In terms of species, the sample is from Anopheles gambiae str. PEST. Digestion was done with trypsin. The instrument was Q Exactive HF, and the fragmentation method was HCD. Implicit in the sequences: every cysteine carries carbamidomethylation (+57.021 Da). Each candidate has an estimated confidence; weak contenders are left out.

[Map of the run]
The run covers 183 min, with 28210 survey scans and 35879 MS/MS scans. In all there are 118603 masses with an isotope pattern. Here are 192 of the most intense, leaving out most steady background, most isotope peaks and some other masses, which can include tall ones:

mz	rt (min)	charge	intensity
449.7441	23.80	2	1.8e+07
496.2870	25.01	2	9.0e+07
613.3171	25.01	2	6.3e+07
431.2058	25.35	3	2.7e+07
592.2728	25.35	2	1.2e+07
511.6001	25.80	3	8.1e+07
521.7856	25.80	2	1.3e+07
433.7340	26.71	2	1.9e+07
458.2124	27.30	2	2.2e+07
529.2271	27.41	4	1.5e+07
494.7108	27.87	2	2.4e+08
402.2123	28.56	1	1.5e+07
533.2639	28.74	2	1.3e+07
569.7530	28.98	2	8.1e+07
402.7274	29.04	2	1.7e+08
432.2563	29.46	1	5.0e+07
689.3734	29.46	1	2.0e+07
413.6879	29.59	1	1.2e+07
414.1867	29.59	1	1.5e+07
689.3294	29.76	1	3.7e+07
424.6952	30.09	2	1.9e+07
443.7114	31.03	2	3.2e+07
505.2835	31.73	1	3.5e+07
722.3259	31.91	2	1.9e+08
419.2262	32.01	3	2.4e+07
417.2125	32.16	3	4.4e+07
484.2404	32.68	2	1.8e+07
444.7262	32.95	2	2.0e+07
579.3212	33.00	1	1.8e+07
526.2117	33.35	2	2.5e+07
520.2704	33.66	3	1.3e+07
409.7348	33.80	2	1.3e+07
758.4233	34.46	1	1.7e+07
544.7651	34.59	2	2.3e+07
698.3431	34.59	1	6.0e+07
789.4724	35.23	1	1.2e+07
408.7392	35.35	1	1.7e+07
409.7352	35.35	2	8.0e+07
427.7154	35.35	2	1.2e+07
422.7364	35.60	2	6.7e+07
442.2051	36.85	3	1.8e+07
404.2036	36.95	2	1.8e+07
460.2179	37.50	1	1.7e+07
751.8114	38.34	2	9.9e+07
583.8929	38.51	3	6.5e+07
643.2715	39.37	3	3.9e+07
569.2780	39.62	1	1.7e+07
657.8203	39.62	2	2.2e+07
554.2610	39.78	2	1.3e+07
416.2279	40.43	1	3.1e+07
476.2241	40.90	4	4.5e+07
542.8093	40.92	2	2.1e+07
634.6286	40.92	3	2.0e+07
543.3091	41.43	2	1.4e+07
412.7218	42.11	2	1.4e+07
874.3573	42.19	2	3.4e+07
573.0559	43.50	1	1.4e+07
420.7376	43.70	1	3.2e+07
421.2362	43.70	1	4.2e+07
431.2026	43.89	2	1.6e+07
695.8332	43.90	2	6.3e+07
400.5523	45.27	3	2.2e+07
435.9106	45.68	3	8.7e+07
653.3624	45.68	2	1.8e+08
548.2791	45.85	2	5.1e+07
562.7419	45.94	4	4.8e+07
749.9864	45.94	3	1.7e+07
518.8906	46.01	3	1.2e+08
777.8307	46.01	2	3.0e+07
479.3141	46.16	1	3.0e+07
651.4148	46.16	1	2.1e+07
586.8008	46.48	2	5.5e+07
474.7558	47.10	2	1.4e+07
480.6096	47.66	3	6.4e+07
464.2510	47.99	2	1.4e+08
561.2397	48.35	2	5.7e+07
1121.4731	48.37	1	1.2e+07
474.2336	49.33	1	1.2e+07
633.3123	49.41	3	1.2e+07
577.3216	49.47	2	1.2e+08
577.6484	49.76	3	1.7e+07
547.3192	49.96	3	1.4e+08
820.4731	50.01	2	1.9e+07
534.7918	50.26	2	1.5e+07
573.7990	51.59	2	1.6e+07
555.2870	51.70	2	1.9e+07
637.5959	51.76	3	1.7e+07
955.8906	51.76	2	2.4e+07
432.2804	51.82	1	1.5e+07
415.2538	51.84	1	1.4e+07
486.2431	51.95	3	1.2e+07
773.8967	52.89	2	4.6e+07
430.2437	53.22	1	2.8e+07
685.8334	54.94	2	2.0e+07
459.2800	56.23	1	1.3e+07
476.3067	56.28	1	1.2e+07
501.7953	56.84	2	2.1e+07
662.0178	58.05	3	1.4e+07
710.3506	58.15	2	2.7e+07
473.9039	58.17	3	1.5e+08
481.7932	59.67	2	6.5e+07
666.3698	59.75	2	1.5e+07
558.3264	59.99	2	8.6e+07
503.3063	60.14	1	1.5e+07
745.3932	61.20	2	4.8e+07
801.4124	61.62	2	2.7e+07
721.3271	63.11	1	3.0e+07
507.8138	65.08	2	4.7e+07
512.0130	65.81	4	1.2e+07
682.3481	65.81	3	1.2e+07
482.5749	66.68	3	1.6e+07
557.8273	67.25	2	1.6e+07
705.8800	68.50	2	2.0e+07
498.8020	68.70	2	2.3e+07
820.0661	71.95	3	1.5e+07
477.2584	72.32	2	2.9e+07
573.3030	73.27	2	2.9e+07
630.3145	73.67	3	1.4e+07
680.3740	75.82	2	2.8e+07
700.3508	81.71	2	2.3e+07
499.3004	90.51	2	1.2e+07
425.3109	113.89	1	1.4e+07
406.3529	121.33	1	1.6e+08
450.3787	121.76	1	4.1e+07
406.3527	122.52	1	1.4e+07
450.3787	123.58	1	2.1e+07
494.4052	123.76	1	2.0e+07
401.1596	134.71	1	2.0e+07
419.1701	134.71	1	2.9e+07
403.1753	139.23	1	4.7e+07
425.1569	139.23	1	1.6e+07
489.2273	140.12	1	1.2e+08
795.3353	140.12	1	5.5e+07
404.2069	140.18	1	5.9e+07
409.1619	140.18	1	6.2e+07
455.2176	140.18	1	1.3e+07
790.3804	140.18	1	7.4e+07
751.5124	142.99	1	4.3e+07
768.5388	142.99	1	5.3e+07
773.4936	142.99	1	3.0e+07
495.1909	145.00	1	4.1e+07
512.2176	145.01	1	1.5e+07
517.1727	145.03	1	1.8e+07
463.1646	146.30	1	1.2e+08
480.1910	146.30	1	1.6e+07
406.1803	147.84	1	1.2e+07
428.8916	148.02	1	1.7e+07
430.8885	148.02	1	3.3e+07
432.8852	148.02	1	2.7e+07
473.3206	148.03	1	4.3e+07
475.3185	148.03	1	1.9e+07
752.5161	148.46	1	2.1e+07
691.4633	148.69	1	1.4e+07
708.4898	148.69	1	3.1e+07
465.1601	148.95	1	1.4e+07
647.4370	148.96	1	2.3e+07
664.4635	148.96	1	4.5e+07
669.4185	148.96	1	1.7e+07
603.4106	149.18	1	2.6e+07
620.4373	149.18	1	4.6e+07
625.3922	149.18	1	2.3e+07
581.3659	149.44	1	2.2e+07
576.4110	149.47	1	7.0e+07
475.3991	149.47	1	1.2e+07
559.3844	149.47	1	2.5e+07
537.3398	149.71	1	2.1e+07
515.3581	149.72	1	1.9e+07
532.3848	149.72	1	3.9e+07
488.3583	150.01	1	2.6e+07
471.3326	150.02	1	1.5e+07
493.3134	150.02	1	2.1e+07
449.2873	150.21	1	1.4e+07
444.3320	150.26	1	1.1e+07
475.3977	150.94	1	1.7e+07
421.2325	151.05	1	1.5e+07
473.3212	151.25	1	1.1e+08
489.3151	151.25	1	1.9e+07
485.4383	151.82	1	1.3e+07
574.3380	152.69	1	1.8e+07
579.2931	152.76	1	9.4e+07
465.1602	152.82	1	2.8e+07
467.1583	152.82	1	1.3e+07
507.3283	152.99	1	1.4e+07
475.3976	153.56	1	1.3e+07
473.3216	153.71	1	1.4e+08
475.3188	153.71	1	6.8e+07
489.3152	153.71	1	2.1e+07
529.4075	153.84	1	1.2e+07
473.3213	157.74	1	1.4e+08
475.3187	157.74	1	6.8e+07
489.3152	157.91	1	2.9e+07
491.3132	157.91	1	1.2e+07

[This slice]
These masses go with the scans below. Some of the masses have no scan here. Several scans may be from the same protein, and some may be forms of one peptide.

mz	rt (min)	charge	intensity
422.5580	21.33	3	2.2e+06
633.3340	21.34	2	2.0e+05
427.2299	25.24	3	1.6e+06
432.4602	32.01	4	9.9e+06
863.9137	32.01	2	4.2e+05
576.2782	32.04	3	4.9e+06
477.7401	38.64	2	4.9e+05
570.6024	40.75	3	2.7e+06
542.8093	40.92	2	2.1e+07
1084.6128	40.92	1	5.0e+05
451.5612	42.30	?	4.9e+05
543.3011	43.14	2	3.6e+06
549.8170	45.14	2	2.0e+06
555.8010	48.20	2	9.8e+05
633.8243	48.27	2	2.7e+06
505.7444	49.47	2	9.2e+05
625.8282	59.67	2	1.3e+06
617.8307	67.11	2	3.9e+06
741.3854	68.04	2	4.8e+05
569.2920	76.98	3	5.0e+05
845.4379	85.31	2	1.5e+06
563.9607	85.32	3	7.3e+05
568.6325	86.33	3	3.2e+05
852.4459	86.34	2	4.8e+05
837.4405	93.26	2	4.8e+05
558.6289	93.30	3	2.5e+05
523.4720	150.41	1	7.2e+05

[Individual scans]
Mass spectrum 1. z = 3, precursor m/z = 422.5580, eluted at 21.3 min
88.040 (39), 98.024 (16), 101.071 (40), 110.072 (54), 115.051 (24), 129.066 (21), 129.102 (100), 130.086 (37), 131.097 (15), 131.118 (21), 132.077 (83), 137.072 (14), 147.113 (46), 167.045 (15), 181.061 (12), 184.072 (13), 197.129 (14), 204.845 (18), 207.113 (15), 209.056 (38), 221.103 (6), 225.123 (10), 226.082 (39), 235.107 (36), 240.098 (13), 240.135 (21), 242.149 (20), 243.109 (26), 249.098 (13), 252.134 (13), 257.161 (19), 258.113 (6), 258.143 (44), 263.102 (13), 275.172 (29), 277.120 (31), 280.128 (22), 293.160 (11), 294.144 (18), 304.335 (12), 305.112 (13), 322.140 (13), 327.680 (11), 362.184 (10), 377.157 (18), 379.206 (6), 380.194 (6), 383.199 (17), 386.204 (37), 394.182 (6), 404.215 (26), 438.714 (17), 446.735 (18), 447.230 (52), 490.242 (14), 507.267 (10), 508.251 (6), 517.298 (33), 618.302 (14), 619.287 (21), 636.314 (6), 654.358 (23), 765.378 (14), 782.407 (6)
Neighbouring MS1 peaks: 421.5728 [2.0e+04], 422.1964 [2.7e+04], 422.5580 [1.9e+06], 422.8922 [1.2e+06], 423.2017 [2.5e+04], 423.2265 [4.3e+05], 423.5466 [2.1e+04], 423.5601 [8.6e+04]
Identified fragments: 147.11 = y1+ | 275.17 = y2+ | 404.22 = y3+ | 517.30 = y4+ | 654.36 = y5+ | 327.68 = y5++ | 243.11 = b2+ | 129.10 = y1-H2O+ | 130.09 = y1-NH3+ | 257.16 = y2-H2O+ | 258.14 = y2-NH3+ | 386.20 = y3-H2O+ | 383.20 = y6-NH3++ | 446.74 = y7-H2O++ | 447.23 = y7-NH3++ | 226.08 = b2-NH3+ | 362.18 = internal HIE-H2O | 379.21 = internal QHI | 380.19 = internal HIE | 394.18 = internal QQH | 507.27 = internal LQQH | 508.25 = internal QHIE | 101.07 = immonium Q | 110.07 = immonium H
Top candidate: NQLQQHIEQK [0.99]
From: Plugin (AGAP009368, D2K8K7)

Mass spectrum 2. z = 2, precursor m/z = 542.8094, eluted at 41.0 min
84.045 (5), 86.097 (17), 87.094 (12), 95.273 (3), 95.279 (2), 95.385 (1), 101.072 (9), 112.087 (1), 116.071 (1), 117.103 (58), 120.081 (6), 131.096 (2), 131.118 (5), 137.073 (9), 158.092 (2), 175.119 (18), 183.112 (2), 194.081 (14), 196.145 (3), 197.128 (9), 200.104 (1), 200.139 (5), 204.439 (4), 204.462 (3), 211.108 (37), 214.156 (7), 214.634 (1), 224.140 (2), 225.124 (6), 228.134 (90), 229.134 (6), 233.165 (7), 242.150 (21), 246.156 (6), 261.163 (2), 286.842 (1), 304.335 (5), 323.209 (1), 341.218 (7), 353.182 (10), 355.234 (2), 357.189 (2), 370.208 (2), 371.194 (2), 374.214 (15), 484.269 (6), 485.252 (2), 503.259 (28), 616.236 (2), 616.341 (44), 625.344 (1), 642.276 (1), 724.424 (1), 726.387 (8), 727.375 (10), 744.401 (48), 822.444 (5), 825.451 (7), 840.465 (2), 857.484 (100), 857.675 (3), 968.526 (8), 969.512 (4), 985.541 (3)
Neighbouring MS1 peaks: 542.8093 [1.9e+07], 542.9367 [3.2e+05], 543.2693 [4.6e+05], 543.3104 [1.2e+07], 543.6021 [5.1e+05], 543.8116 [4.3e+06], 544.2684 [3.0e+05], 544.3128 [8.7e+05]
Identified fragments: 175.12 = y1+ | 246.16 = y2+ | 374.21 = y3+ | 503.26 = y4+ | 616.34 = y5+ | 744.40 = y6+ | 857.48 = y7+ | 985.54 = y8+ | 228.13 = b2+ | 341.22 = b3+ | 158.09 = y1-NH3+ | 357.19 = y3-NH3+ | 485.25 = y4-H2O+ | 726.39 = y6-H2O+ | 727.38 = y6-NH3+ | 840.47 = y7-NH3+ | 484.27 = y8-H2O++ | 211.11 = b2-NH3+ | 323.21 = b3-H2O+ | 200.14 = a2+ | 200.10 = internal QA | 214.16 = internal QL-CO | 242.15 = internal QL | 353.18 = internal QIE-H2O | 355.23 = internal LQI | 370.21 = internal QLQ | 371.19 = internal QIE | 84.05 = immonium E-H2O | 86.10 = immonium L/I | 101.07 = immonium Q | 112.09 = immonium R-NH3
Top candidate: VQLQIEQAR [0.99]
From: Plugin (AGAP009368, D2K8K7)

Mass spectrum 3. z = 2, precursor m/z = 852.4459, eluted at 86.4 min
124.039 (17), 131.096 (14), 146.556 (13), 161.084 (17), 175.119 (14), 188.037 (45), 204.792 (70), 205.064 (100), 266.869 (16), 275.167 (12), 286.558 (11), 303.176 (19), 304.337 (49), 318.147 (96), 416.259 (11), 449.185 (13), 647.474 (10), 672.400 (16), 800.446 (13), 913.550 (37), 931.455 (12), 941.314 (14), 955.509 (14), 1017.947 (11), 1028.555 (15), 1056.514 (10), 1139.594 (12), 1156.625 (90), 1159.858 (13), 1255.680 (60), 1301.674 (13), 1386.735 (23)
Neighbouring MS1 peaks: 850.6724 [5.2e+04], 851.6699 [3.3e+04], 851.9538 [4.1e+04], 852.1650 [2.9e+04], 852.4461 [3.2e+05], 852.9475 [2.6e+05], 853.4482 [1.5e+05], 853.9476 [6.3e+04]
Identified fragments: 175.12 = y1+ | 303.18 = y2+ | 416.26 = y3+ | 672.40 = y5+ | 913.55 = y7+ | 1156.63 = y9+ | 1255.68 = y10+ | 1386.74 = y11+ | 205.06 = b2+ | 318.15 = b3+ | 449.19 = b4+ | 1139.59 = y9-NH3+
Top candidate: GM[Oxidation]LMVQDLQE[Methyl]LIQR [0.90]
From: Plugin (AGAP009368, D2K8K7)

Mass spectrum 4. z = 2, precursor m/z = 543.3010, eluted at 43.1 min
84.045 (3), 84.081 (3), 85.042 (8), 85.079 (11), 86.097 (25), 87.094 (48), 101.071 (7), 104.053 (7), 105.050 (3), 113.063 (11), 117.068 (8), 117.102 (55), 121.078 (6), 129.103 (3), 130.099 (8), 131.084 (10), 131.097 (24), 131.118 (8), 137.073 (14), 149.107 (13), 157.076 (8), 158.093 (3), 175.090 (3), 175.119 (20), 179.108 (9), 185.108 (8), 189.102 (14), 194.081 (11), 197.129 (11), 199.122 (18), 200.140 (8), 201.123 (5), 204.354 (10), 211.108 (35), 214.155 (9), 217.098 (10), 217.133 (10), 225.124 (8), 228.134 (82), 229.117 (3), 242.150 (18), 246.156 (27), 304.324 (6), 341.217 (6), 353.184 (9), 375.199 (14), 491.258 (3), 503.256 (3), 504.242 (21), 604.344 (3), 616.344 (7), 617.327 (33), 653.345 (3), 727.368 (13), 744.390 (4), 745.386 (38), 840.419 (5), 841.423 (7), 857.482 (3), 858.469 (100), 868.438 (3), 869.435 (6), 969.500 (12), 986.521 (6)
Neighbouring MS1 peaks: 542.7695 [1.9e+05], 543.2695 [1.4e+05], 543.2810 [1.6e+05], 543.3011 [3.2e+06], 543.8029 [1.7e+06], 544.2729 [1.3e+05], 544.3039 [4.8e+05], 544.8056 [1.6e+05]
Against scan 2, this peptide measures about 0.98 Da heavier. The peaks in common include that scan's b2+, b3+, y1+ and y2+. Shifted by that mass: scan 2's y3+ to 375.20, y4+ to 504.24, y5+ to 617.33, y6+ to 745.39, y7+ to 858.47.
Identified fragments: 175.12 = y1+ | 246.16 = y2+ | 375.20 = y3+ | 504.24 = y4+ | 617.33 = y5+ | 745.39 = y6+ | 858.47 = y7+ | 986.52 = y8+ | 228.13 = b2+ | 341.22 = b3+ | 158.09 = y1-NH3+ | 727.37 = y6-H2O+ | 969.50 = y8-NH3+ | 211.11 = b2-NH3+ | 200.14 = a2+ | 214.16 = internal QL-CO | 242.15 = internal QL | 84.05 = immonium E-H2O | 86.10 = immonium L/I | 101.07 = immonium Q
Top candidate: VQLQIEQ[Deamidated]AR [0.99]
From: Plugin (AGAP009368, D2K8K7)

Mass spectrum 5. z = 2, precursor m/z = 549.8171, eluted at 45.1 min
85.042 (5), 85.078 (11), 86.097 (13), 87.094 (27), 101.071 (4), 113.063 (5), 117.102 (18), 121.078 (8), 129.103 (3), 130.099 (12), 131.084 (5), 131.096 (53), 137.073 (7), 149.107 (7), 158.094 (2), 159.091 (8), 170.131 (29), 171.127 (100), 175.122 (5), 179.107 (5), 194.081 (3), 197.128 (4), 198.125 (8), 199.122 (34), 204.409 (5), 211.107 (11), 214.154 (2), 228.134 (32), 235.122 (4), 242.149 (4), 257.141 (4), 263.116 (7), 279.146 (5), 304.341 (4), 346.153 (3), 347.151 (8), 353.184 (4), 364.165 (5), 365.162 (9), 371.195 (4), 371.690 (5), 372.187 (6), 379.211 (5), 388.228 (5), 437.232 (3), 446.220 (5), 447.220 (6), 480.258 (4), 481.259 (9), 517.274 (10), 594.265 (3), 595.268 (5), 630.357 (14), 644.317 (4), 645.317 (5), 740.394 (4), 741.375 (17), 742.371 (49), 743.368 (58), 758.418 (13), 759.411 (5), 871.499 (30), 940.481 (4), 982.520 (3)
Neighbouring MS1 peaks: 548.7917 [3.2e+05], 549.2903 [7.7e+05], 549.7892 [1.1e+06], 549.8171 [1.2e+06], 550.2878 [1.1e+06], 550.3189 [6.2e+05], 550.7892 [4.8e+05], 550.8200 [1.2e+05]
Compared with scan 2, this peptide measures about 14.02 Da heavier. Shared peaks include that scan's b2+ and y1+. Moved by the same mass: scan 2's y4+ to 517.27, y5+ to 630.36, y6+ to 758.42, y7+ to 871.50.
Identified fragments: 175.12 = y1+ | 517.27 = y4+ | 630.36 = y5+ | 758.42 = y6+ | 871.50 = y7+ | 228.13 = b2+ | 158.09 = y1-NH3+ | 371.20 = y6-NH3++ | 211.11 = b2-NH3+ | 86.10 = immonium L/I | 101.07 = immonium Q
Top candidate: VQLQIE[Methyl]QAR [0.80]
From: Plugin (AGAP009368, D2K8K7), if the peptide is right

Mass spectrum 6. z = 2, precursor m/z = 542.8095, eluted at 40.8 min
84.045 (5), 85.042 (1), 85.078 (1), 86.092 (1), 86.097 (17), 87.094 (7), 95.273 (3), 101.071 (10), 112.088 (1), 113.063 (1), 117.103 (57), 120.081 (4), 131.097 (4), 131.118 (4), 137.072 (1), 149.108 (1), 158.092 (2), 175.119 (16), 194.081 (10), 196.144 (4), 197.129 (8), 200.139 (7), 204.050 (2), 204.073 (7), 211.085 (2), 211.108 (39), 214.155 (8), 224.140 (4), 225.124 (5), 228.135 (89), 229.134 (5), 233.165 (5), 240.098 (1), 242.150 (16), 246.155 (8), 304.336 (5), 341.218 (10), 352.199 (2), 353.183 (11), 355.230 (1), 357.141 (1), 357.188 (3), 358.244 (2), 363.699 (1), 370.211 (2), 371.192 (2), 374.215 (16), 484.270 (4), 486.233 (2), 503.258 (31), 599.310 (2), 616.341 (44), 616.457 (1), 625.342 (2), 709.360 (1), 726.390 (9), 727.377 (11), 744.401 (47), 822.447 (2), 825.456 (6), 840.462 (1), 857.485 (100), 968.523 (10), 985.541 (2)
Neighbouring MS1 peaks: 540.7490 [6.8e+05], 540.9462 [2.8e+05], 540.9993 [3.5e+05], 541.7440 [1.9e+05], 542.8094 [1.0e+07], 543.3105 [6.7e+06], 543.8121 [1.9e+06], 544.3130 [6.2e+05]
The same precursor as scan 2 and at about the same time. Recurring here: scan 2's y1+, y2+, y3+, y4+, y5+, y6+, y7+ and y8+.
Identified fragments: 175.12 = y1+ | 246.16 = y2+ | 374.22 = y3+ | 503.26 = y4+ | 616.34 = y5+ | 744.40 = y6+ | 857.49 = y7+ | 985.54 = y8+ | 228.14 = b2+ | 341.22 = b3+ | 158.09 = y1-NH3+ | 357.19 = y3-NH3+ | 486.23 = y4-NH3+ | 599.31 = y5-NH3+ | 726.39 = y6-H2O+ | 727.38 = y6-NH3+ | 363.70 = y6-H2O++ | 840.46 = y7-NH3+ | 968.52 = y8-NH3+ | 484.27 = y8-H2O++ | 211.11 = b2-NH3+ | 200.14 = a2+ | 214.16 = internal QL-CO | 242.15 = internal QL | 353.18 = internal QIE-H2O | 370.21 = internal QLQ | 371.19 = internal QIE | 84.05 = immonium E-H2O | 86.10 = immonium L/I | 101.07 = immonium Q | 112.09 = immonium R-NH3
Top candidate: VQLQIEQAR [0.99]
From: Plugin (AGAP009368, D2K8K7)

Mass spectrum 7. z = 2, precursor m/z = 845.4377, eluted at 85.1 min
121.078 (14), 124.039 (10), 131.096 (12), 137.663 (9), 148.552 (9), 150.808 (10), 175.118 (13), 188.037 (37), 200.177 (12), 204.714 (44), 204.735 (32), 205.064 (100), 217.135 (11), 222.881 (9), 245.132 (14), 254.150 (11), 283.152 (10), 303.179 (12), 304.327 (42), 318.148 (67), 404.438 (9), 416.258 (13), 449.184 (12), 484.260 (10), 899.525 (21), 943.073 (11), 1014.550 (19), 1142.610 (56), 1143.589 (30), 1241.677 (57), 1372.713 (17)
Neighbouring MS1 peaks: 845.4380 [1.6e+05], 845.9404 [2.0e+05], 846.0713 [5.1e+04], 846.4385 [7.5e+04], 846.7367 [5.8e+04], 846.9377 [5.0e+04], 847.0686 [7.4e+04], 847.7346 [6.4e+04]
Compared with scan 3, this peptide measures about 14.02 Da lighter. Shared peaks include that scan's b2+, b3+, b4+, y1+, y2+ and y3+. Moved by the same mass: scan 3's y7+ to 899.53, y9+ to 1142.61, y10+ to 1241.68, y11+ to 1372.71.
Identified fragments: 175.12 = y1+ | 303.18 = y2+ | 416.26 = y3+ | 899.53 = y7+ | 1014.55 = y8+ | 1142.61 = y9+ | 1241.68 = y10+ | 1372.71 = y11+ | 205.06 = b2+ | 318.15 = b3+ | 449.18 = b4+ | 254.15 = b3-CH4SO+ | 484.26 = b5-CH4SO+ | 217.14 = internal LM-CO | 245.13 = internal LM
Top candidate: GM[Oxidation]LMVQDLQELIQR [0.99]
From: Plugin (AGAP009368, D2K8K7)

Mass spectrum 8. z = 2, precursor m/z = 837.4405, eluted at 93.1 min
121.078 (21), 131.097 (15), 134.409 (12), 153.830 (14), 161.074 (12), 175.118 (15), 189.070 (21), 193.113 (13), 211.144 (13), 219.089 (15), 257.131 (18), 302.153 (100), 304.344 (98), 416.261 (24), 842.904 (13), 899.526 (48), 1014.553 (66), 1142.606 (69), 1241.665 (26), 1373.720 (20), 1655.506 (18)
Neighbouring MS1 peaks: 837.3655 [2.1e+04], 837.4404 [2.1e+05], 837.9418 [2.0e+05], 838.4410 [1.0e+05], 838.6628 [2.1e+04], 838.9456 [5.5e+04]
Against scan 7, the neutral mass is about 15.99 Da lighter. Shared peaks include that scan's y1+, y3+, y7+, y8+, y9+ and y10+. Moved by the same mass: scan 7's b2+ to 189.07, b3+ to 302.15.
Identified fragments: 175.12 = y1+ | 416.26 = y3+ | 899.53 = y7+ | 1014.55 = y8+ | 1142.61 = y9+ | 1241.67 = y10+ | 189.07 = b2+ | 302.15 = b3+ | 161.07 = a2+
Top candidate: GMLMVQDLQELIQR [0.99]
From: Plugin (AGAP009368, D2K8K7)

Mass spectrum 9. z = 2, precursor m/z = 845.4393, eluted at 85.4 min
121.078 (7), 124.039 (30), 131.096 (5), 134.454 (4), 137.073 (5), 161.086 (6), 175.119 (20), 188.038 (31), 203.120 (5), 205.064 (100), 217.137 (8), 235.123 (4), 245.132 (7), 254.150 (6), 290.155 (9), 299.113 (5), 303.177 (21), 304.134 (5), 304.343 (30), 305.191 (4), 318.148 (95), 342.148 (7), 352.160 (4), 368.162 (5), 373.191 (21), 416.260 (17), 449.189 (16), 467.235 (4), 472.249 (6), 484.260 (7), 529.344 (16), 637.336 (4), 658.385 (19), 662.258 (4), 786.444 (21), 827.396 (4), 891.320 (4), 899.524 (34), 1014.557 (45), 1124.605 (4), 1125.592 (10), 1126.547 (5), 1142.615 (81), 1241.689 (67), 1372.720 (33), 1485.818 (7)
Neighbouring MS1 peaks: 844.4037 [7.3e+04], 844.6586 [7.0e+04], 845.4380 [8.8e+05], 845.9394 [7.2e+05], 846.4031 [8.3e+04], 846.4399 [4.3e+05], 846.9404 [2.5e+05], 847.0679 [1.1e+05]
The same precursor as scan 7 and at about the same time. The peaks in common include that scan's y1+, y2+, y3+, y7+, y8+, y9+, y10+ and y11+.
Identified fragments: 175.12 = y1+ | 303.18 = y2+ | 416.26 = y3+ | 529.34 = y4+ | 658.39 = y5+ | 786.44 = y6+ | 899.52 = y7+ | 1014.56 = y8+ | 1142.62 = y9+ | 1241.69 = y10+ | 1372.72 = y11+ | 1485.82 = y12+ | 205.06 = b2+ | 318.15 = b3+ | 449.19 = b4+ | 1124.61 = y9-H2O+ | 1125.59 = y9-NH3+ | 254.15 = b3-CH4SO+ | 484.26 = b5-CH4SO+ | 290.16 = a3+ | 217.14 = internal LM-CO | 245.13 = internal LM
Top candidate: GM[Oxidation]LMVQDLQELIQR [0.99]
From: Plugin (AGAP009368, D2K8K7)

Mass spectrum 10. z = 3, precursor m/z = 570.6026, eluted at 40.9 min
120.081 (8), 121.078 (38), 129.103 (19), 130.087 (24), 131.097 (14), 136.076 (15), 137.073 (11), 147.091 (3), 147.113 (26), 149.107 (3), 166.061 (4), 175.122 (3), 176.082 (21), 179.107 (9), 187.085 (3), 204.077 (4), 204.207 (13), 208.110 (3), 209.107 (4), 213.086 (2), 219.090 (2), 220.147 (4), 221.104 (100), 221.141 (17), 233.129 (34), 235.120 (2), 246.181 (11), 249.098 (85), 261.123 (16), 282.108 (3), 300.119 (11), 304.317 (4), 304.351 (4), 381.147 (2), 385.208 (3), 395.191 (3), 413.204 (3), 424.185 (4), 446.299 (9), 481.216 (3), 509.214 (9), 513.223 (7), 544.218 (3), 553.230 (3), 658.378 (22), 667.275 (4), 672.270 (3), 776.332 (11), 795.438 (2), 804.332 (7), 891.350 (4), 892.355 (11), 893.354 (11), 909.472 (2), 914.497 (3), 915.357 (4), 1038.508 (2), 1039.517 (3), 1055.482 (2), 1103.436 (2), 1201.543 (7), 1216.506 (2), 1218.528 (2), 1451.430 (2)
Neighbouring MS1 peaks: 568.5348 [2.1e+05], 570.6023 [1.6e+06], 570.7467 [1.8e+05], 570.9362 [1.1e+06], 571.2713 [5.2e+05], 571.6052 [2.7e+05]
Identified fragments: 147.11 = y1+ | 246.18 = y2+ | 446.30 = y4+ | 658.38 = y6+ | 795.44 = y7+ | 909.47 = y8+ | 1038.51 = y9+ | 249.10 = b2+ | 509.21 = b4+ | 672.27 = b5+ | 915.36 = b7+ | 129.10 = y1-H2O+ | 130.09 = y1-NH3+ | 667.28 = b11-H2O++ | 221.10 = a2+ | 481.22 = a4+ | 213.09 = internal PD | 233.13 = internal PY-CO | 235.12 = internal HP | 261.12 = internal PY | 282.11 = internal PDS-H2O | 300.12 = internal PDS | 413.20 = internal PDSL | 424.19 = internal PYY | 544.22 = internal YENH | 553.23 = internal PYYE | 804.33 = internal PYYENH | 136.08 = immonium Y
Top candidate: [Gln->pyro-Glu]-QHPYYENHPDSLVK [0.99]
From: Plugin (AGAP009368, D2K8K7)

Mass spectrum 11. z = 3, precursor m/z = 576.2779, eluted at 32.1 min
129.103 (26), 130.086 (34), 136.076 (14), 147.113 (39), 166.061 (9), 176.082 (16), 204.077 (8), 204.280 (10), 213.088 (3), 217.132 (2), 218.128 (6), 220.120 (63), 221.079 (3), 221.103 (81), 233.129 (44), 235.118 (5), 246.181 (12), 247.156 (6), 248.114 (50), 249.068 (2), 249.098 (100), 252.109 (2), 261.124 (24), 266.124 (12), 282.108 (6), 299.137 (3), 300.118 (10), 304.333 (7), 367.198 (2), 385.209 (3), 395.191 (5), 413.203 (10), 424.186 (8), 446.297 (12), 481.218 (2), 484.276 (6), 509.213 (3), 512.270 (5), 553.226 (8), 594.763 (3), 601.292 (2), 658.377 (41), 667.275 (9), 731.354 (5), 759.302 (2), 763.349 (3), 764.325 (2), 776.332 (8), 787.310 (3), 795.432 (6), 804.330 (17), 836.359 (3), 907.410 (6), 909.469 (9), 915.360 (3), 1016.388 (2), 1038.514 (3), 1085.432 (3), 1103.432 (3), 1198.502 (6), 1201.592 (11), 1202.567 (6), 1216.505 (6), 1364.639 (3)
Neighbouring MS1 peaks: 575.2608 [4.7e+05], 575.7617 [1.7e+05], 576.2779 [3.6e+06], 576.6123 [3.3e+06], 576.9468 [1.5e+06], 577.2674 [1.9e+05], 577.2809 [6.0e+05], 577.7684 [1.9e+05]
Compared with scan 10, this peptide measures about 17.03 Da heavier. Recurring here: that scan's y1+, y2+, y4+, y6+, y7+, y8+ and y9+. Moved by the same mass: that scan's b2+ to 266.12.
Identified fragments: 147.11 = y1+ | 246.18 = y2+ | 446.30 = y4+ | 658.38 = y6+ | 795.43 = y7+ | 909.47 = y8+ | 1038.51 = y9+ | 1201.59 = y10+ | 601.29 = y10++ | 1364.64 = y11+ | 731.35 = y12++ | 266.12 = b2+ | 129.10 = y1-H2O+ | 130.09 = y1-NH3+ | 248.11 = b2-H2O+ | 249.10 = b2-NH3+ | 509.21 = b4-NH3+ | 915.36 = b7-NH3+ | 213.09 = internal PD | 233.13 = internal PY-CO | 235.12 = internal HP | 252.11 = internal NH | 261.12 = internal PY | 282.11 = internal PDS-H2O | 300.12 = internal PDS | 413.20 = internal PDSL | 424.19 = internal PYY | 512.27 = internal PDSLV | 553.23 = internal PYYE | 667.28 = internal PYYEN | 804.33 = internal PYYENH | 136.08 = immonium Y
Top candidate: QHPYYENHPDSLVK [0.99]
From: Plugin (AGAP009368, D2K8K7)

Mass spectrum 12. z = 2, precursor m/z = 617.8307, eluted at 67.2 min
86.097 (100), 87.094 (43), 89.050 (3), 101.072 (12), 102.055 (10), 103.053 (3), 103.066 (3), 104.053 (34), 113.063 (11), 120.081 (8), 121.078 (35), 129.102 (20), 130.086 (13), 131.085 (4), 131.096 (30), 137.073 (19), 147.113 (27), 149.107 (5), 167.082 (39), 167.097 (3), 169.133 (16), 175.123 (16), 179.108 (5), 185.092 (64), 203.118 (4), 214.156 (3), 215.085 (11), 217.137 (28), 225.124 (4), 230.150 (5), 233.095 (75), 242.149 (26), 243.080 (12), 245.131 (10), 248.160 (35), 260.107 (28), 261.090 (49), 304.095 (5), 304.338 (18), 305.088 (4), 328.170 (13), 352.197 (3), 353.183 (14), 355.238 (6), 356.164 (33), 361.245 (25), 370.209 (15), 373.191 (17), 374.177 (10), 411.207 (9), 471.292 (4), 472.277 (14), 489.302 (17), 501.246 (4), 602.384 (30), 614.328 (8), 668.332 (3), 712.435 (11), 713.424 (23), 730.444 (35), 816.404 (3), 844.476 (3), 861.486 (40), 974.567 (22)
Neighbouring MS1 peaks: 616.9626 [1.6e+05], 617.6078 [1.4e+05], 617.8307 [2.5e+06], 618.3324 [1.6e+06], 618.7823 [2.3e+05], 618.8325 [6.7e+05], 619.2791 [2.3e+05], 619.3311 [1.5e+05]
Identified fragments: 147.11 = y1+ | 248.16 = y2+ | 361.25 = y3+ | 489.30 = y4+ | 602.38 = y5+ | 730.44 = y6+ | 861.49 = y7+ | 974.57 = y8+ | 261.09 = b2+ | 374.18 = b3+ | 129.10 = y1-H2O+ | 130.09 = y1-NH3+ | 230.15 = y2-H2O+ | 471.29 = y4-H2O+ | 472.28 = y4-NH3+ | 712.44 = y6-H2O+ | 713.42 = y6-NH3+ | 243.08 = b2-H2O+ | 356.16 = b3-H2O+ | 102.06 = a1+ | 233.10 = a2+ | 214.16 = internal QL-CO | 217.14 = internal ML-CO | 242.15 = internal QL | 245.13 = internal ML | 260.11 = internal MQ | 370.21 = internal QLQ | 373.19 = internal LMQ | 501.25 = internal MQLQ | 86.10 = immonium L/I | 101.07 = immonium Q | 104.05 = immonium M
Top candidate: EMLMQLQLTK [0.99]
From: Plugin (AGAP009368, D2K8K7)

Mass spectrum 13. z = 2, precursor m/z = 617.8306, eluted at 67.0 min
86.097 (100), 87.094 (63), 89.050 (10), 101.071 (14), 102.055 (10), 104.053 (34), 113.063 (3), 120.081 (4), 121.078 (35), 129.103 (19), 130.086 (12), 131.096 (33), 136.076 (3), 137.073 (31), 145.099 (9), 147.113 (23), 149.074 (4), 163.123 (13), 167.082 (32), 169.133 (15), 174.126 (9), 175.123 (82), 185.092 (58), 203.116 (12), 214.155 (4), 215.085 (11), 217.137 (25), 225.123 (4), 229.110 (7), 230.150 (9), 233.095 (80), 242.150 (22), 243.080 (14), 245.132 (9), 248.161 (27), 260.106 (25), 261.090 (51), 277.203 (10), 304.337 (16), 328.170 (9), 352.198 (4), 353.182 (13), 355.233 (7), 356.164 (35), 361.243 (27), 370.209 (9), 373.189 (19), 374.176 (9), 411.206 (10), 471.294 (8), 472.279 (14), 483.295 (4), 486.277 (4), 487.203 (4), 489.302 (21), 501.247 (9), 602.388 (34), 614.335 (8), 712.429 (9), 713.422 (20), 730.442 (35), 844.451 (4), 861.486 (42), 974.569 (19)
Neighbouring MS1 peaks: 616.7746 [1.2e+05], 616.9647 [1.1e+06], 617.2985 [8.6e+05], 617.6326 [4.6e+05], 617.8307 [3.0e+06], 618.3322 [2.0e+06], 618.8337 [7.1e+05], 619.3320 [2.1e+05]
The same precursor as scan 12 and at about the same time. Recurring here: that scan's y1+, y2+, y3+, y4+, y5+, y6+, y7+ and y8+.
Identified fragments: 147.11 = y1+ | 248.16 = y2+ | 361.24 = y3+ | 489.30 = y4+ | 602.39 = y5+ | 730.44 = y6+ | 861.49 = y7+ | 974.57 = y8+ | 261.09 = b2+ | 374.18 = b3+ | 129.10 = y1-H2O+ | 130.09 = y1-NH3+ | 230.15 = y2-H2O+ | 471.29 = y4-H2O+ | 472.28 = y4-NH3+ | 712.43 = y6-H2O+ | 713.42 = y6-NH3+ | 844.45 = y7-NH3+ | 243.08 = b2-H2O+ | 356.16 = b3-H2O+ | 487.20 = b4-H2O+ | 102.06 = a1+ | 233.10 = a2+ | 214.16 = internal QL-CO | 217.14 = internal ML-CO | 242.15 = internal QL | 245.13 = internal ML | 260.11 = internal MQ | 355.23 = internal LQL | 370.21 = internal QLQ | 373.19 = internal LMQ | 483.30 = internal QLQL | 486.28 = internal LMQL | 501.25 = internal MQLQ | 86.10 = immonium L/I | 101.07 = immonium Q | 104.05 = immonium M
Top candidate: EMLMQLQLTK [0.99]
From: Plugin (AGAP009368, D2K8K7)

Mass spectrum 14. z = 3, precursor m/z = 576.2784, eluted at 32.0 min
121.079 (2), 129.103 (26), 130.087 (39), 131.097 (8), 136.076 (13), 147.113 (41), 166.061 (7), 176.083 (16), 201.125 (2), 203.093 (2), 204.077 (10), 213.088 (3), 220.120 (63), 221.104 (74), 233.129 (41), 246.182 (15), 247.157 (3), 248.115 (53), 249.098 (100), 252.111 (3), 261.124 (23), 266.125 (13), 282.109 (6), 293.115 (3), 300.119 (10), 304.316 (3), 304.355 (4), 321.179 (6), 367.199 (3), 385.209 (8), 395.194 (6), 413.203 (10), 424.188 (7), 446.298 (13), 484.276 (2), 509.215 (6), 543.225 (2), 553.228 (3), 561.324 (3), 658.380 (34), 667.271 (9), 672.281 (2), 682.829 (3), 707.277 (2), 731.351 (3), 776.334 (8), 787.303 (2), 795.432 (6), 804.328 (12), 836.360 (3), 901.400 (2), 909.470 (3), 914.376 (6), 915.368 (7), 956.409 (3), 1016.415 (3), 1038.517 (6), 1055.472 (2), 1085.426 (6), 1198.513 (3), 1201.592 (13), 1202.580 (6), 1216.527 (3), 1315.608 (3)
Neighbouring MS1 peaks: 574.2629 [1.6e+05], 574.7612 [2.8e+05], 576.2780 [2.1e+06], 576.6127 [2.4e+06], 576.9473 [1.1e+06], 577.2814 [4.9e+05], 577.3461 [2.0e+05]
Same precursor as scan 11 and at about the same time. The peaks in common include that scan's y2+, y4+, y6+, y7+, y8+, y9+, y10+ and y12++.
Identified fragments: 147.11 = y1+ | 246.18 = y2+ | 446.30 = y4+ | 561.32 = y5+ | 658.38 = y6+ | 795.43 = y7+ | 909.47 = y8+ | 1038.52 = y9+ | 1201.59 = y10+ | 682.83 = y11++ | 731.35 = y12++ | 266.13 = b2+ | 129.10 = y1-H2O+ | 130.09 = y1-NH3+ | 321.18 = y6-NH3++ | 248.12 = b2-H2O+ | 249.10 = b2-NH3+ | 509.22 = b4-NH3+ | 672.28 = b5-NH3+ | 914.38 = b7-H2O+ | 915.37 = b7-NH3+ | 201.13 = internal SL | 213.09 = internal PD | 233.13 = internal PY-CO | 252.11 = internal NH | 261.12 = internal PY | 282.11 = internal PDS-H2O | 293.12 = internal YE | 300.12 = internal PDS | 413.20 = internal PDSL | 424.19 = internal PYY | 553.23 = internal PYYE | 667.27 = internal PYYEN | 804.33 = internal PYYENH | 136.08 = immonium Y
Top candidate: QHPYYENHPDSLVK [0.99]
From: Plugin (AGAP009368, D2K8K7)

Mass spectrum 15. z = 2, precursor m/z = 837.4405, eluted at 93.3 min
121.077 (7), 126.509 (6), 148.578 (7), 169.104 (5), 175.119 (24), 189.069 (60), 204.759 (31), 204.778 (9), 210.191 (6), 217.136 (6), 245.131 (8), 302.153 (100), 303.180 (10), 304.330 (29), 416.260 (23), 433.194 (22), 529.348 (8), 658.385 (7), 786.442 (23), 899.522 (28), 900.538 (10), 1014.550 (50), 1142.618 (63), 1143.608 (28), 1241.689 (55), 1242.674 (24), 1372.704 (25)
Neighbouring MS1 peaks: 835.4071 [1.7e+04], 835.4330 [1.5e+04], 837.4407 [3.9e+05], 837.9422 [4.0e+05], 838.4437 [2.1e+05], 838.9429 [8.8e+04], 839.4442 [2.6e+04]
Same precursor as scan 8 and at about the same time. The peaks in common include scan 8's b2+, b3+, y1+, y3+, y7+, y8+, y9+ and y10+.
Identified fragments: 175.12 = y1+ | 303.18 = y2+ | 416.26 = y3+ | 529.35 = y4+ | 658.39 = y5+ | 786.44 = y6+ | 899.52 = y7+ | 1014.55 = y8+ | 1142.62 = y9+ | 1241.69 = y10+ | 1372.70 = y11+ | 189.07 = b2+ | 302.15 = b3+ | 433.19 = b4+ | 217.14 = internal ML-CO | 245.13 = internal ML
Top candidate: GMLMVQDLQELIQR [0.99]
From: Plugin (AGAP009368, D2K8K7)

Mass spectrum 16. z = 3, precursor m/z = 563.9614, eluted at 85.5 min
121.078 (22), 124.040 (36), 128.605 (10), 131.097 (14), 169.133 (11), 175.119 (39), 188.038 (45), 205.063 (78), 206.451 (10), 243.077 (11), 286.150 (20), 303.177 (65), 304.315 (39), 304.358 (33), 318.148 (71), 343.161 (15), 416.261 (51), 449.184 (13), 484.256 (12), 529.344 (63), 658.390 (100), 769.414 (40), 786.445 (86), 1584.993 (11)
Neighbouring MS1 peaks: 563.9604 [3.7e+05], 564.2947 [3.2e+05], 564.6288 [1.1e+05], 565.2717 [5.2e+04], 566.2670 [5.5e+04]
Same neutral mass as scan 7, at another charge and at about the same time. Recurring here: scan 7's b2+, b3+, b4+, y1+, y2+ and y3+.
Identified fragments: 175.12 = y1+ | 303.18 = y2+ | 416.26 = y3+ | 529.34 = y4+ | 658.39 = y5+ | 786.45 = y6+ | 205.06 = b2+ | 318.15 = b3+ | 449.18 = b4+ | 286.15 = y2-NH3+ | 769.41 = y6-NH3+ | 484.26 = b5-CH4SO+ | 343.16 = internal VQD
Top candidate: GM[Oxidation]LMVQDLQELIQR [0.99]
From: Plugin (AGAP009368, D2K8K7)

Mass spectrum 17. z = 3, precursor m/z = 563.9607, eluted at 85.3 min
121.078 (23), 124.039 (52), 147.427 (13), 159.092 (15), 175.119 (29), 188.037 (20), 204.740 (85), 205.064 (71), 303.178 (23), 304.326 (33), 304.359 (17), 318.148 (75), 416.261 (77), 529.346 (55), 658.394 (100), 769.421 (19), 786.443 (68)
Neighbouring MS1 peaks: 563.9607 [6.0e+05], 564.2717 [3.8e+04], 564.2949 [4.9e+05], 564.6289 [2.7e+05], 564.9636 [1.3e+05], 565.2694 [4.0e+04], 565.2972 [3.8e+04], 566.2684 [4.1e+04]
Same neutral mass as scan 7, at another charge and at about the same time. The peaks in common include scan 7's b2+, b3+, y1+, y2+ and y3+.
Identified fragments: 175.12 = y1+ | 303.18 = y2+ | 416.26 = y3+ | 529.35 = y4+ | 658.39 = y5+ | 786.44 = y6+ | 205.06 = b2+ | 318.15 = b3+ | 769.42 = y6-NH3+
Top candidate: GM[Oxidation]LMVQDLQELIQR [0.99]
From: Plugin (AGAP009368, D2K8K7)

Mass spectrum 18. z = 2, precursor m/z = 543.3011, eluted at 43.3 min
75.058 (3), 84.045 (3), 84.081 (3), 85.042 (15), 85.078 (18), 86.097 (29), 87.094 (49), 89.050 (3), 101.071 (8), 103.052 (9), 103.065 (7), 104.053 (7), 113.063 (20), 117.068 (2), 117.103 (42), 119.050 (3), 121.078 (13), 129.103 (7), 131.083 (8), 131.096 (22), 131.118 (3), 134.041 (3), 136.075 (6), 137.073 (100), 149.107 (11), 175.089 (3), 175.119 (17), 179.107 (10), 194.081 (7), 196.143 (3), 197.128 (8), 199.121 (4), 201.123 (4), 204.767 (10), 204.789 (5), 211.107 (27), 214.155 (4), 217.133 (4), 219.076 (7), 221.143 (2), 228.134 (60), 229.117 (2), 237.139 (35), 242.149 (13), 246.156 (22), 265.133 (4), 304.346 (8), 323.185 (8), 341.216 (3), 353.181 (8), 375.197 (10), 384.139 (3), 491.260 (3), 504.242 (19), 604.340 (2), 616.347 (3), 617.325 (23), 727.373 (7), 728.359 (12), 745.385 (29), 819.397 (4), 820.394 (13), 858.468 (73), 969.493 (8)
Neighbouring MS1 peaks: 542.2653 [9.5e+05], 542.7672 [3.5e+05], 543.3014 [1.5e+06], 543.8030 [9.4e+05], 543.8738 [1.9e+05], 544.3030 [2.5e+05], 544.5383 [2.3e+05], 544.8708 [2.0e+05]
Same precursor as scan 4 and at about the same time. Shared peaks include that scan's b3+, y1+, y2+, y3+, y4+, y5+, y6+ and y7+.
Identified fragments: 175.12 = y1+ | 246.16 = y2+ | 375.20 = y3+ | 504.24 = y4+ | 617.33 = y5+ | 745.39 = y6+ | 858.47 = y7+ | 228.13 = b2+ | 341.22 = b3+ | 727.37 = y6-H2O+ | 728.36 = y6-NH3+ | 969.49 = y8-NH3+ | 211.11 = b2-NH3+ | 84.05 = immonium E-H2O | 86.10 = immonium L/I | 101.07 = immonium Q
Top candidate: VQLQIEQ[Deamidated]AR [0.99]
From: Plugin (AGAP009368, D2K8K7)

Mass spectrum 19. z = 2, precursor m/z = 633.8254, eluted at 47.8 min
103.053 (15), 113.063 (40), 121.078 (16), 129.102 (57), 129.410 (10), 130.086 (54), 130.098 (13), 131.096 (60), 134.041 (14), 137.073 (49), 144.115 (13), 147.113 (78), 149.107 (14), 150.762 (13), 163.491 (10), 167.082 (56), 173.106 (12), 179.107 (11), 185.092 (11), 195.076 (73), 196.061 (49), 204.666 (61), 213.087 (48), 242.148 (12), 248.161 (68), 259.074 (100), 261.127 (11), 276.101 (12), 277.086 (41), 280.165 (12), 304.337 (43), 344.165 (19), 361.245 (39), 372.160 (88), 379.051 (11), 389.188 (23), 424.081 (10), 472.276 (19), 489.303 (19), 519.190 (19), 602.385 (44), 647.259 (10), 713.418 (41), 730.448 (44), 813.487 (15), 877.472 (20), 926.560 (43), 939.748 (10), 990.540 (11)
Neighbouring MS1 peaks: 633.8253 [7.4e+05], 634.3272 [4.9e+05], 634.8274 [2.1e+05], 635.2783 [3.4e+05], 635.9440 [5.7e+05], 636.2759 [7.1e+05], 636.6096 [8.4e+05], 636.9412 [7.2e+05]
Relative to scan 12, the neutral mass is about 31.99 Da heavier. Recurring here: that scan's y1+, y2+, y3+, y4+, y5+ and y6+.
Identified fragments: 147.11 = y1+ | 248.16 = y2+ | 361.25 = y3+ | 489.30 = y4+ | 602.39 = y5+ | 730.45 = y6+ | 877.47 = y7+ | 277.09 = b2+ | 129.10 = y1-H2O+ | 130.09 = y1-NH3+ | 472.28 = y4-NH3+ | 713.42 = y6-NH3+ | 813.49 = y7-CH4SO+ | 213.09 = b2-CH4SO+ | 259.07 = b2-H2O+ | 372.16 = b3-H2O+ | 519.19 = b4-H2O+ | 647.26 = b5-H2O+ | 242.15 = internal QL | 261.13 = internal M[Oxidation]L | 276.10 = internal M[Oxidation]Q | 389.19 = internal LM[Oxidation]Q
Top candidate: EM[Oxidation]LM[Oxidation]QLQLTK [0.99]
From: Plugin (AGAP009368, D2K8K7)

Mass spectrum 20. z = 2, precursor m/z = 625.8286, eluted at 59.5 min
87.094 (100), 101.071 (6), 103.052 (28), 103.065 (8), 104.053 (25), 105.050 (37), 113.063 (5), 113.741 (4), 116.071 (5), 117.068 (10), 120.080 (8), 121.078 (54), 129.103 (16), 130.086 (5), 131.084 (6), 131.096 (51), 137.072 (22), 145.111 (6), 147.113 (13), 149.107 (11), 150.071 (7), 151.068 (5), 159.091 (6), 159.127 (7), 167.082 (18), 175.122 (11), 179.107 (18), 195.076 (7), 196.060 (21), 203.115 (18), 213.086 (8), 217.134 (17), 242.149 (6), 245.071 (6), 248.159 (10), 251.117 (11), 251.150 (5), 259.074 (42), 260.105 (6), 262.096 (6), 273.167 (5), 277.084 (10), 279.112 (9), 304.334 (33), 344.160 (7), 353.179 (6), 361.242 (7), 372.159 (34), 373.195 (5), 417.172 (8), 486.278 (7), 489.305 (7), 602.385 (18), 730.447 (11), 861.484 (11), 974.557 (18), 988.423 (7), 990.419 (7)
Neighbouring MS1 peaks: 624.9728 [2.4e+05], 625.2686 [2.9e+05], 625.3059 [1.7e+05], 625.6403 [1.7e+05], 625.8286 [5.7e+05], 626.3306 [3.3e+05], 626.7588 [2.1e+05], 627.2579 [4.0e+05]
Compared with scan 19, the neutral mass is about 15.99 Da lighter. Shared peaks include that scan's b2+, y1+, y2+, y3+, y4+, y5+ and y6+. Shifted by that mass: scan 19's y7+ to 861.48.
Identified fragments: 147.11 = y1+ | 248.16 = y2+ | 361.24 = y3+ | 489.31 = y4+ | 602.39 = y5+ | 730.45 = y6+ | 861.48 = y7+ | 974.56 = y8+ | 277.08 = b2+ | 129.10 = y1-H2O+ | 130.09 = y1-NH3+ | 213.09 = b2-CH4SO+ | 259.07 = b2-H2O+ | 372.16 = b3-H2O+ | 101.07 = immonium Q | 104.05 = immonium M
Top candidate: EM[Oxidation]LMQLQLTK [0.99]
From: Plugin (AGAP009368, D2K8K7)

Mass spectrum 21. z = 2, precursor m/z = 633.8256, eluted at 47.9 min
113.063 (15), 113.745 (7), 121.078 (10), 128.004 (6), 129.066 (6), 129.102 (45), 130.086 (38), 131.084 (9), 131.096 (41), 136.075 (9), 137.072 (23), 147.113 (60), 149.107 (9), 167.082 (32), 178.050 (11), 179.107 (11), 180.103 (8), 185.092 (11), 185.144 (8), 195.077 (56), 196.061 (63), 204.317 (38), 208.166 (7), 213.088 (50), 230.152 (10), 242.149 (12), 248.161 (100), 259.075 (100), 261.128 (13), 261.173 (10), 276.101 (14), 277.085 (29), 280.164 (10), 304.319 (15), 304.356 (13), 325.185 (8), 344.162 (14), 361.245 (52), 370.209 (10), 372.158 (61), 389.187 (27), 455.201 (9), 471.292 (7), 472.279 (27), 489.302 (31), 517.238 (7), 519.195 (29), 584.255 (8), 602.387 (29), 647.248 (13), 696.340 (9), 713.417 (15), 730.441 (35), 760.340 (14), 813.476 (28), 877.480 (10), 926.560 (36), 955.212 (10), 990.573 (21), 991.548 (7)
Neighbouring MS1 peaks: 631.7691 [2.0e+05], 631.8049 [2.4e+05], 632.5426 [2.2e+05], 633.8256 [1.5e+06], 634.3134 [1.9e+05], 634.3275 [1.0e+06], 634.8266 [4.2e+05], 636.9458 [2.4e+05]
Same precursor as scan 19 and at about the same time. Shared peaks include that scan's b2+, y1+, y2+, y3+, y4+, y5+, y6+ and y7+.
Identified fragments: 147.11 = y1+ | 248.16 = y2+ | 361.25 = y3+ | 489.30 = y4+ | 602.39 = y5+ | 730.44 = y6+ | 877.48 = y7+ | 990.57 = y8+ | 277.09 = b2+ | 129.10 = y1-H2O+ | 130.09 = y1-NH3+ | 230.15 = y2-H2O+ | 471.29 = y4-H2O+ | 472.28 = y4-NH3+ | 713.42 = y6-NH3+ | 213.09 = b2-CH4SO+ | 259.08 = b2-H2O+ | 372.16 = b3-H2O+ | 519.20 = b4-H2O+ | 647.25 = b5-H2O+ | 760.34 = b6-H2O+ | 242.15 = internal QL | 261.13 = internal M[Oxidation]L | 276.10 = internal M[Oxidation]Q | 370.21 = internal QLQ | 389.19 = internal LM[Oxidation]Q
Top candidate: EM[Oxidation]LM[Oxidation]QLQLTK [0.99]
From: Plugin (AGAP009368, D2K8K7)

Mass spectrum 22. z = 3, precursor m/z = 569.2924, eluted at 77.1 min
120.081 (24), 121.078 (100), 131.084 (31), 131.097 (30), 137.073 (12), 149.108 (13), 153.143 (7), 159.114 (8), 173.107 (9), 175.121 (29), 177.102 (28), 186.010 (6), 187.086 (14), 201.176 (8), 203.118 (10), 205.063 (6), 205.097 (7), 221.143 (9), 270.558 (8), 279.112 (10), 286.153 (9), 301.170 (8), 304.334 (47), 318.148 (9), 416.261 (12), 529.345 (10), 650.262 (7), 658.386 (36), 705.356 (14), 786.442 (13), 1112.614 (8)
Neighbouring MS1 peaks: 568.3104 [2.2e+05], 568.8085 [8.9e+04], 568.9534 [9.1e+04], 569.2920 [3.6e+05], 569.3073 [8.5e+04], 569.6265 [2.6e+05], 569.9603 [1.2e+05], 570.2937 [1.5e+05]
Against scan 9, this peptide measures about 15.99 Da heavier. Recurring here: scan 9's b2+, b3+, y1+, y3+, y4+, y5+ and y6+.
Identified fragments: 175.12 = y1+ | 416.26 = y3+ | 529.35 = y4+ | 658.39 = y5+ | 786.44 = y6+ | 205.06 = b2+ | 318.15 = b3+ | 286.15 = y2-NH3+
Top candidate: GM[Oxidation]LM[Oxidation]VQDLQELIQR [0.99]
From: Plugin (AGAP009368, D2K8K7)

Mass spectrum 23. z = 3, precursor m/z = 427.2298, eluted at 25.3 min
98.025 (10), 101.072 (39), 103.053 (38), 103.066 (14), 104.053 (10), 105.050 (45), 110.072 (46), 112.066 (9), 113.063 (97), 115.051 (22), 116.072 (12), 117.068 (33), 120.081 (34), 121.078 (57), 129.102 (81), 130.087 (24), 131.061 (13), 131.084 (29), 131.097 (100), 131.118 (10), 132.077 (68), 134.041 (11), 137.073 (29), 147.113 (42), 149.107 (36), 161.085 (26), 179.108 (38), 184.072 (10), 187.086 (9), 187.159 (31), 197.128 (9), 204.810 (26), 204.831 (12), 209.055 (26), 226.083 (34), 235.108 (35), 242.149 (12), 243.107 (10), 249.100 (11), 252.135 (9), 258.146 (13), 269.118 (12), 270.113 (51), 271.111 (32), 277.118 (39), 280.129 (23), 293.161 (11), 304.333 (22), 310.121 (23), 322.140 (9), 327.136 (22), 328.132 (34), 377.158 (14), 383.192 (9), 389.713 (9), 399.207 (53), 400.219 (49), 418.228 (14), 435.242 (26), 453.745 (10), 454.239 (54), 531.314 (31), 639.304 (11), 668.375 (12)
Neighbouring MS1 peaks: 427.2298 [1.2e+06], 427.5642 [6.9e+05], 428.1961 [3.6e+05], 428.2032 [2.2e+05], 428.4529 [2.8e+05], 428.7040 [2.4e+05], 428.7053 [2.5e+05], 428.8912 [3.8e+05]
Against scan 1, the neutral mass is about 14.02 Da heavier. Shared peaks include that scan's b2+ and y1+. Shifted by that mass: that scan's y3+ to 418.23, y4+ to 531.31, y5+ to 668.38.
Identified fragments: 147.11 = y1+ | 418.23 = y3+ | 531.31 = y4+ | 668.38 = y5+ | 243.11 = b2+ | 129.10 = y1-H2O+ | 130.09 = y1-NH3+ | 258.15 = y2-NH3+ | 400.22 = y3-H2O+ | 389.71 = y6-H2O++ | 453.75 = y7-H2O++ | 454.24 = y7-NH3++ | 226.08 = b2-NH3+ | 101.07 = immonium Q | 110.07 = immonium H
Top candidate: NQLQQHIE[Methyl]QK [0.90]
From: Plugin (AGAP009368, D2K8K7)

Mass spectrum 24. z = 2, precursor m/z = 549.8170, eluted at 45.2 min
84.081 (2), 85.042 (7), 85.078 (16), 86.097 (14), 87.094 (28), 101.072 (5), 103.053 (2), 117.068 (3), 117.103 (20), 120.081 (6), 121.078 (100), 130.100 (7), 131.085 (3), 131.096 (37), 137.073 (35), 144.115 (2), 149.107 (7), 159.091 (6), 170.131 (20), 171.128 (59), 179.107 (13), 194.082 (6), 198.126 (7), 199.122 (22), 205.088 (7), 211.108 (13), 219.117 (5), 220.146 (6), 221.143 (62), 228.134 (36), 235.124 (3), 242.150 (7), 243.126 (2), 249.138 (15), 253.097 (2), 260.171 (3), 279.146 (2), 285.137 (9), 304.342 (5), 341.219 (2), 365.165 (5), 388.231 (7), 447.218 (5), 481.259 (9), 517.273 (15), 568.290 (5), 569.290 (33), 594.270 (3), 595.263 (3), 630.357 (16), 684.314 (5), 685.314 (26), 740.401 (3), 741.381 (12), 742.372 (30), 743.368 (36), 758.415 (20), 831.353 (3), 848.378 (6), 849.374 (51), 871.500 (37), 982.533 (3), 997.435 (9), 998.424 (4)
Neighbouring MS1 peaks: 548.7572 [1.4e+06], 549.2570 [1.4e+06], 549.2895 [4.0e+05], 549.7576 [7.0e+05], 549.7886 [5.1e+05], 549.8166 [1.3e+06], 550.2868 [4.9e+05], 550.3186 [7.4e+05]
Compared with scan 6, the neutral mass is about 14.02 Da heavier. Shared peaks include that scan's b2+ and b3+. Shifted by that mass: scan 6's y2+ to 260.17, y3+ to 388.23, y4+ to 517.27, y5+ to 630.36, y6+ to 758.42.
Identified fragments: 260.17 = y2+ | 388.23 = y3+ | 517.27 = y4+ | 630.36 = y5+ | 758.42 = y6+ | 871.50 = y7+ | 228.13 = b2+ | 341.22 = b3+ | 740.40 = y6-H2O+ | 982.53 = y8-NH3+ | 211.11 = b2-NH3+ | 86.10 = immonium L/I | 101.07 = immonium Q
Top candidate: VQLQIEQAR[Methyl] [0.85]
From: Plugin (AGAP009368, D2K8K7)

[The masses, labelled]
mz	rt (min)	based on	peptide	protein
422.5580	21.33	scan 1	NQLQQHIEQK	Plugin (D2K8K7)
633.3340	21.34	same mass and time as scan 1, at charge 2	NQLQQHIEQK	Plugin (D2K8K7)
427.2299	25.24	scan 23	NQLQQHIE[Methyl]QK	Plugin (D2K8K7)
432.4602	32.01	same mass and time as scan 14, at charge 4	QHPYYENHPDSLVK	Plugin (D2K8K7)
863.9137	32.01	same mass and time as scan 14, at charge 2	QHPYYENHPDSLVK	Plugin (D2K8K7)
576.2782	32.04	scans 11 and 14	QHPYYENHPDSLVK	Plugin (D2K8K7)
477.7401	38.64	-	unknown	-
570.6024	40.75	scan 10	[Gln->pyro-Glu]-QHPYYENHPDSLVK	Plugin (D2K8K7)
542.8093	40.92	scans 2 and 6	VQLQIEQAR	Plugin (D2K8K7)
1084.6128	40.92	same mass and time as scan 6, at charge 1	VQLQIEQAR	Plugin (D2K8K7)
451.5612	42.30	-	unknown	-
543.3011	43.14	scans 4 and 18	VQLQIEQ[Deamidated]AR	Plugin (D2K8K7)
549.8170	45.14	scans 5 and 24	VQLQIEQAR[Methyl]	Plugin (D2K8K7)
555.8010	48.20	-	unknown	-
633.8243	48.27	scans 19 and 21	EM[Oxidation]LM[Oxidation]QLQLTK	Plugin (D2K8K7)
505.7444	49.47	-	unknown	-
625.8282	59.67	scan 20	EM[Oxidation]LMQLQLTK	Plugin (D2K8K7)
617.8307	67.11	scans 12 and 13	EMLMQLQLTK	Plugin (D2K8K7)
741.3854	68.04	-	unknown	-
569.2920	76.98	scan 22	GM[Oxidation]LM[Oxidation]VQDLQELIQR	Plugin (D2K8K7)
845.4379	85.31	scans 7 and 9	GM[Oxidation]LMVQDLQELIQR	Plugin (D2K8K7)
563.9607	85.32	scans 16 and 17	GM[Oxidation]LMVQDLQELIQR	Plugin (D2K8K7)
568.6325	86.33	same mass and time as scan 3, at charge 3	GM[Oxidation]LMVQDLQE[Methyl]LIQR	Plugin (D2K8K7)
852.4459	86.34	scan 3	GM[Oxidation]LMVQDLQE[Methyl]LIQR	Plugin (D2K8K7)
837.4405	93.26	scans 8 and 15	GMLMVQDLQELIQR	Plugin (D2K8K7)
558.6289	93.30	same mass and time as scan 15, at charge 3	GMLMVQDLQELIQR	Plugin (D2K8K7)
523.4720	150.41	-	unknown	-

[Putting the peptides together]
- Scans 1, 2, 3, 4, 6, 7, 8, 9, 10, 11, 12, 13, 14, 15, 16, 17, 18, 19, 20, 21, 22, 23 and 24: 5 peptides of Plugin (AGAP009368, D2K8K7). These scans cover residues 392-405, 408-431, 500-509 and 515-523 of its 557 residues. Scan 5 may belong here too.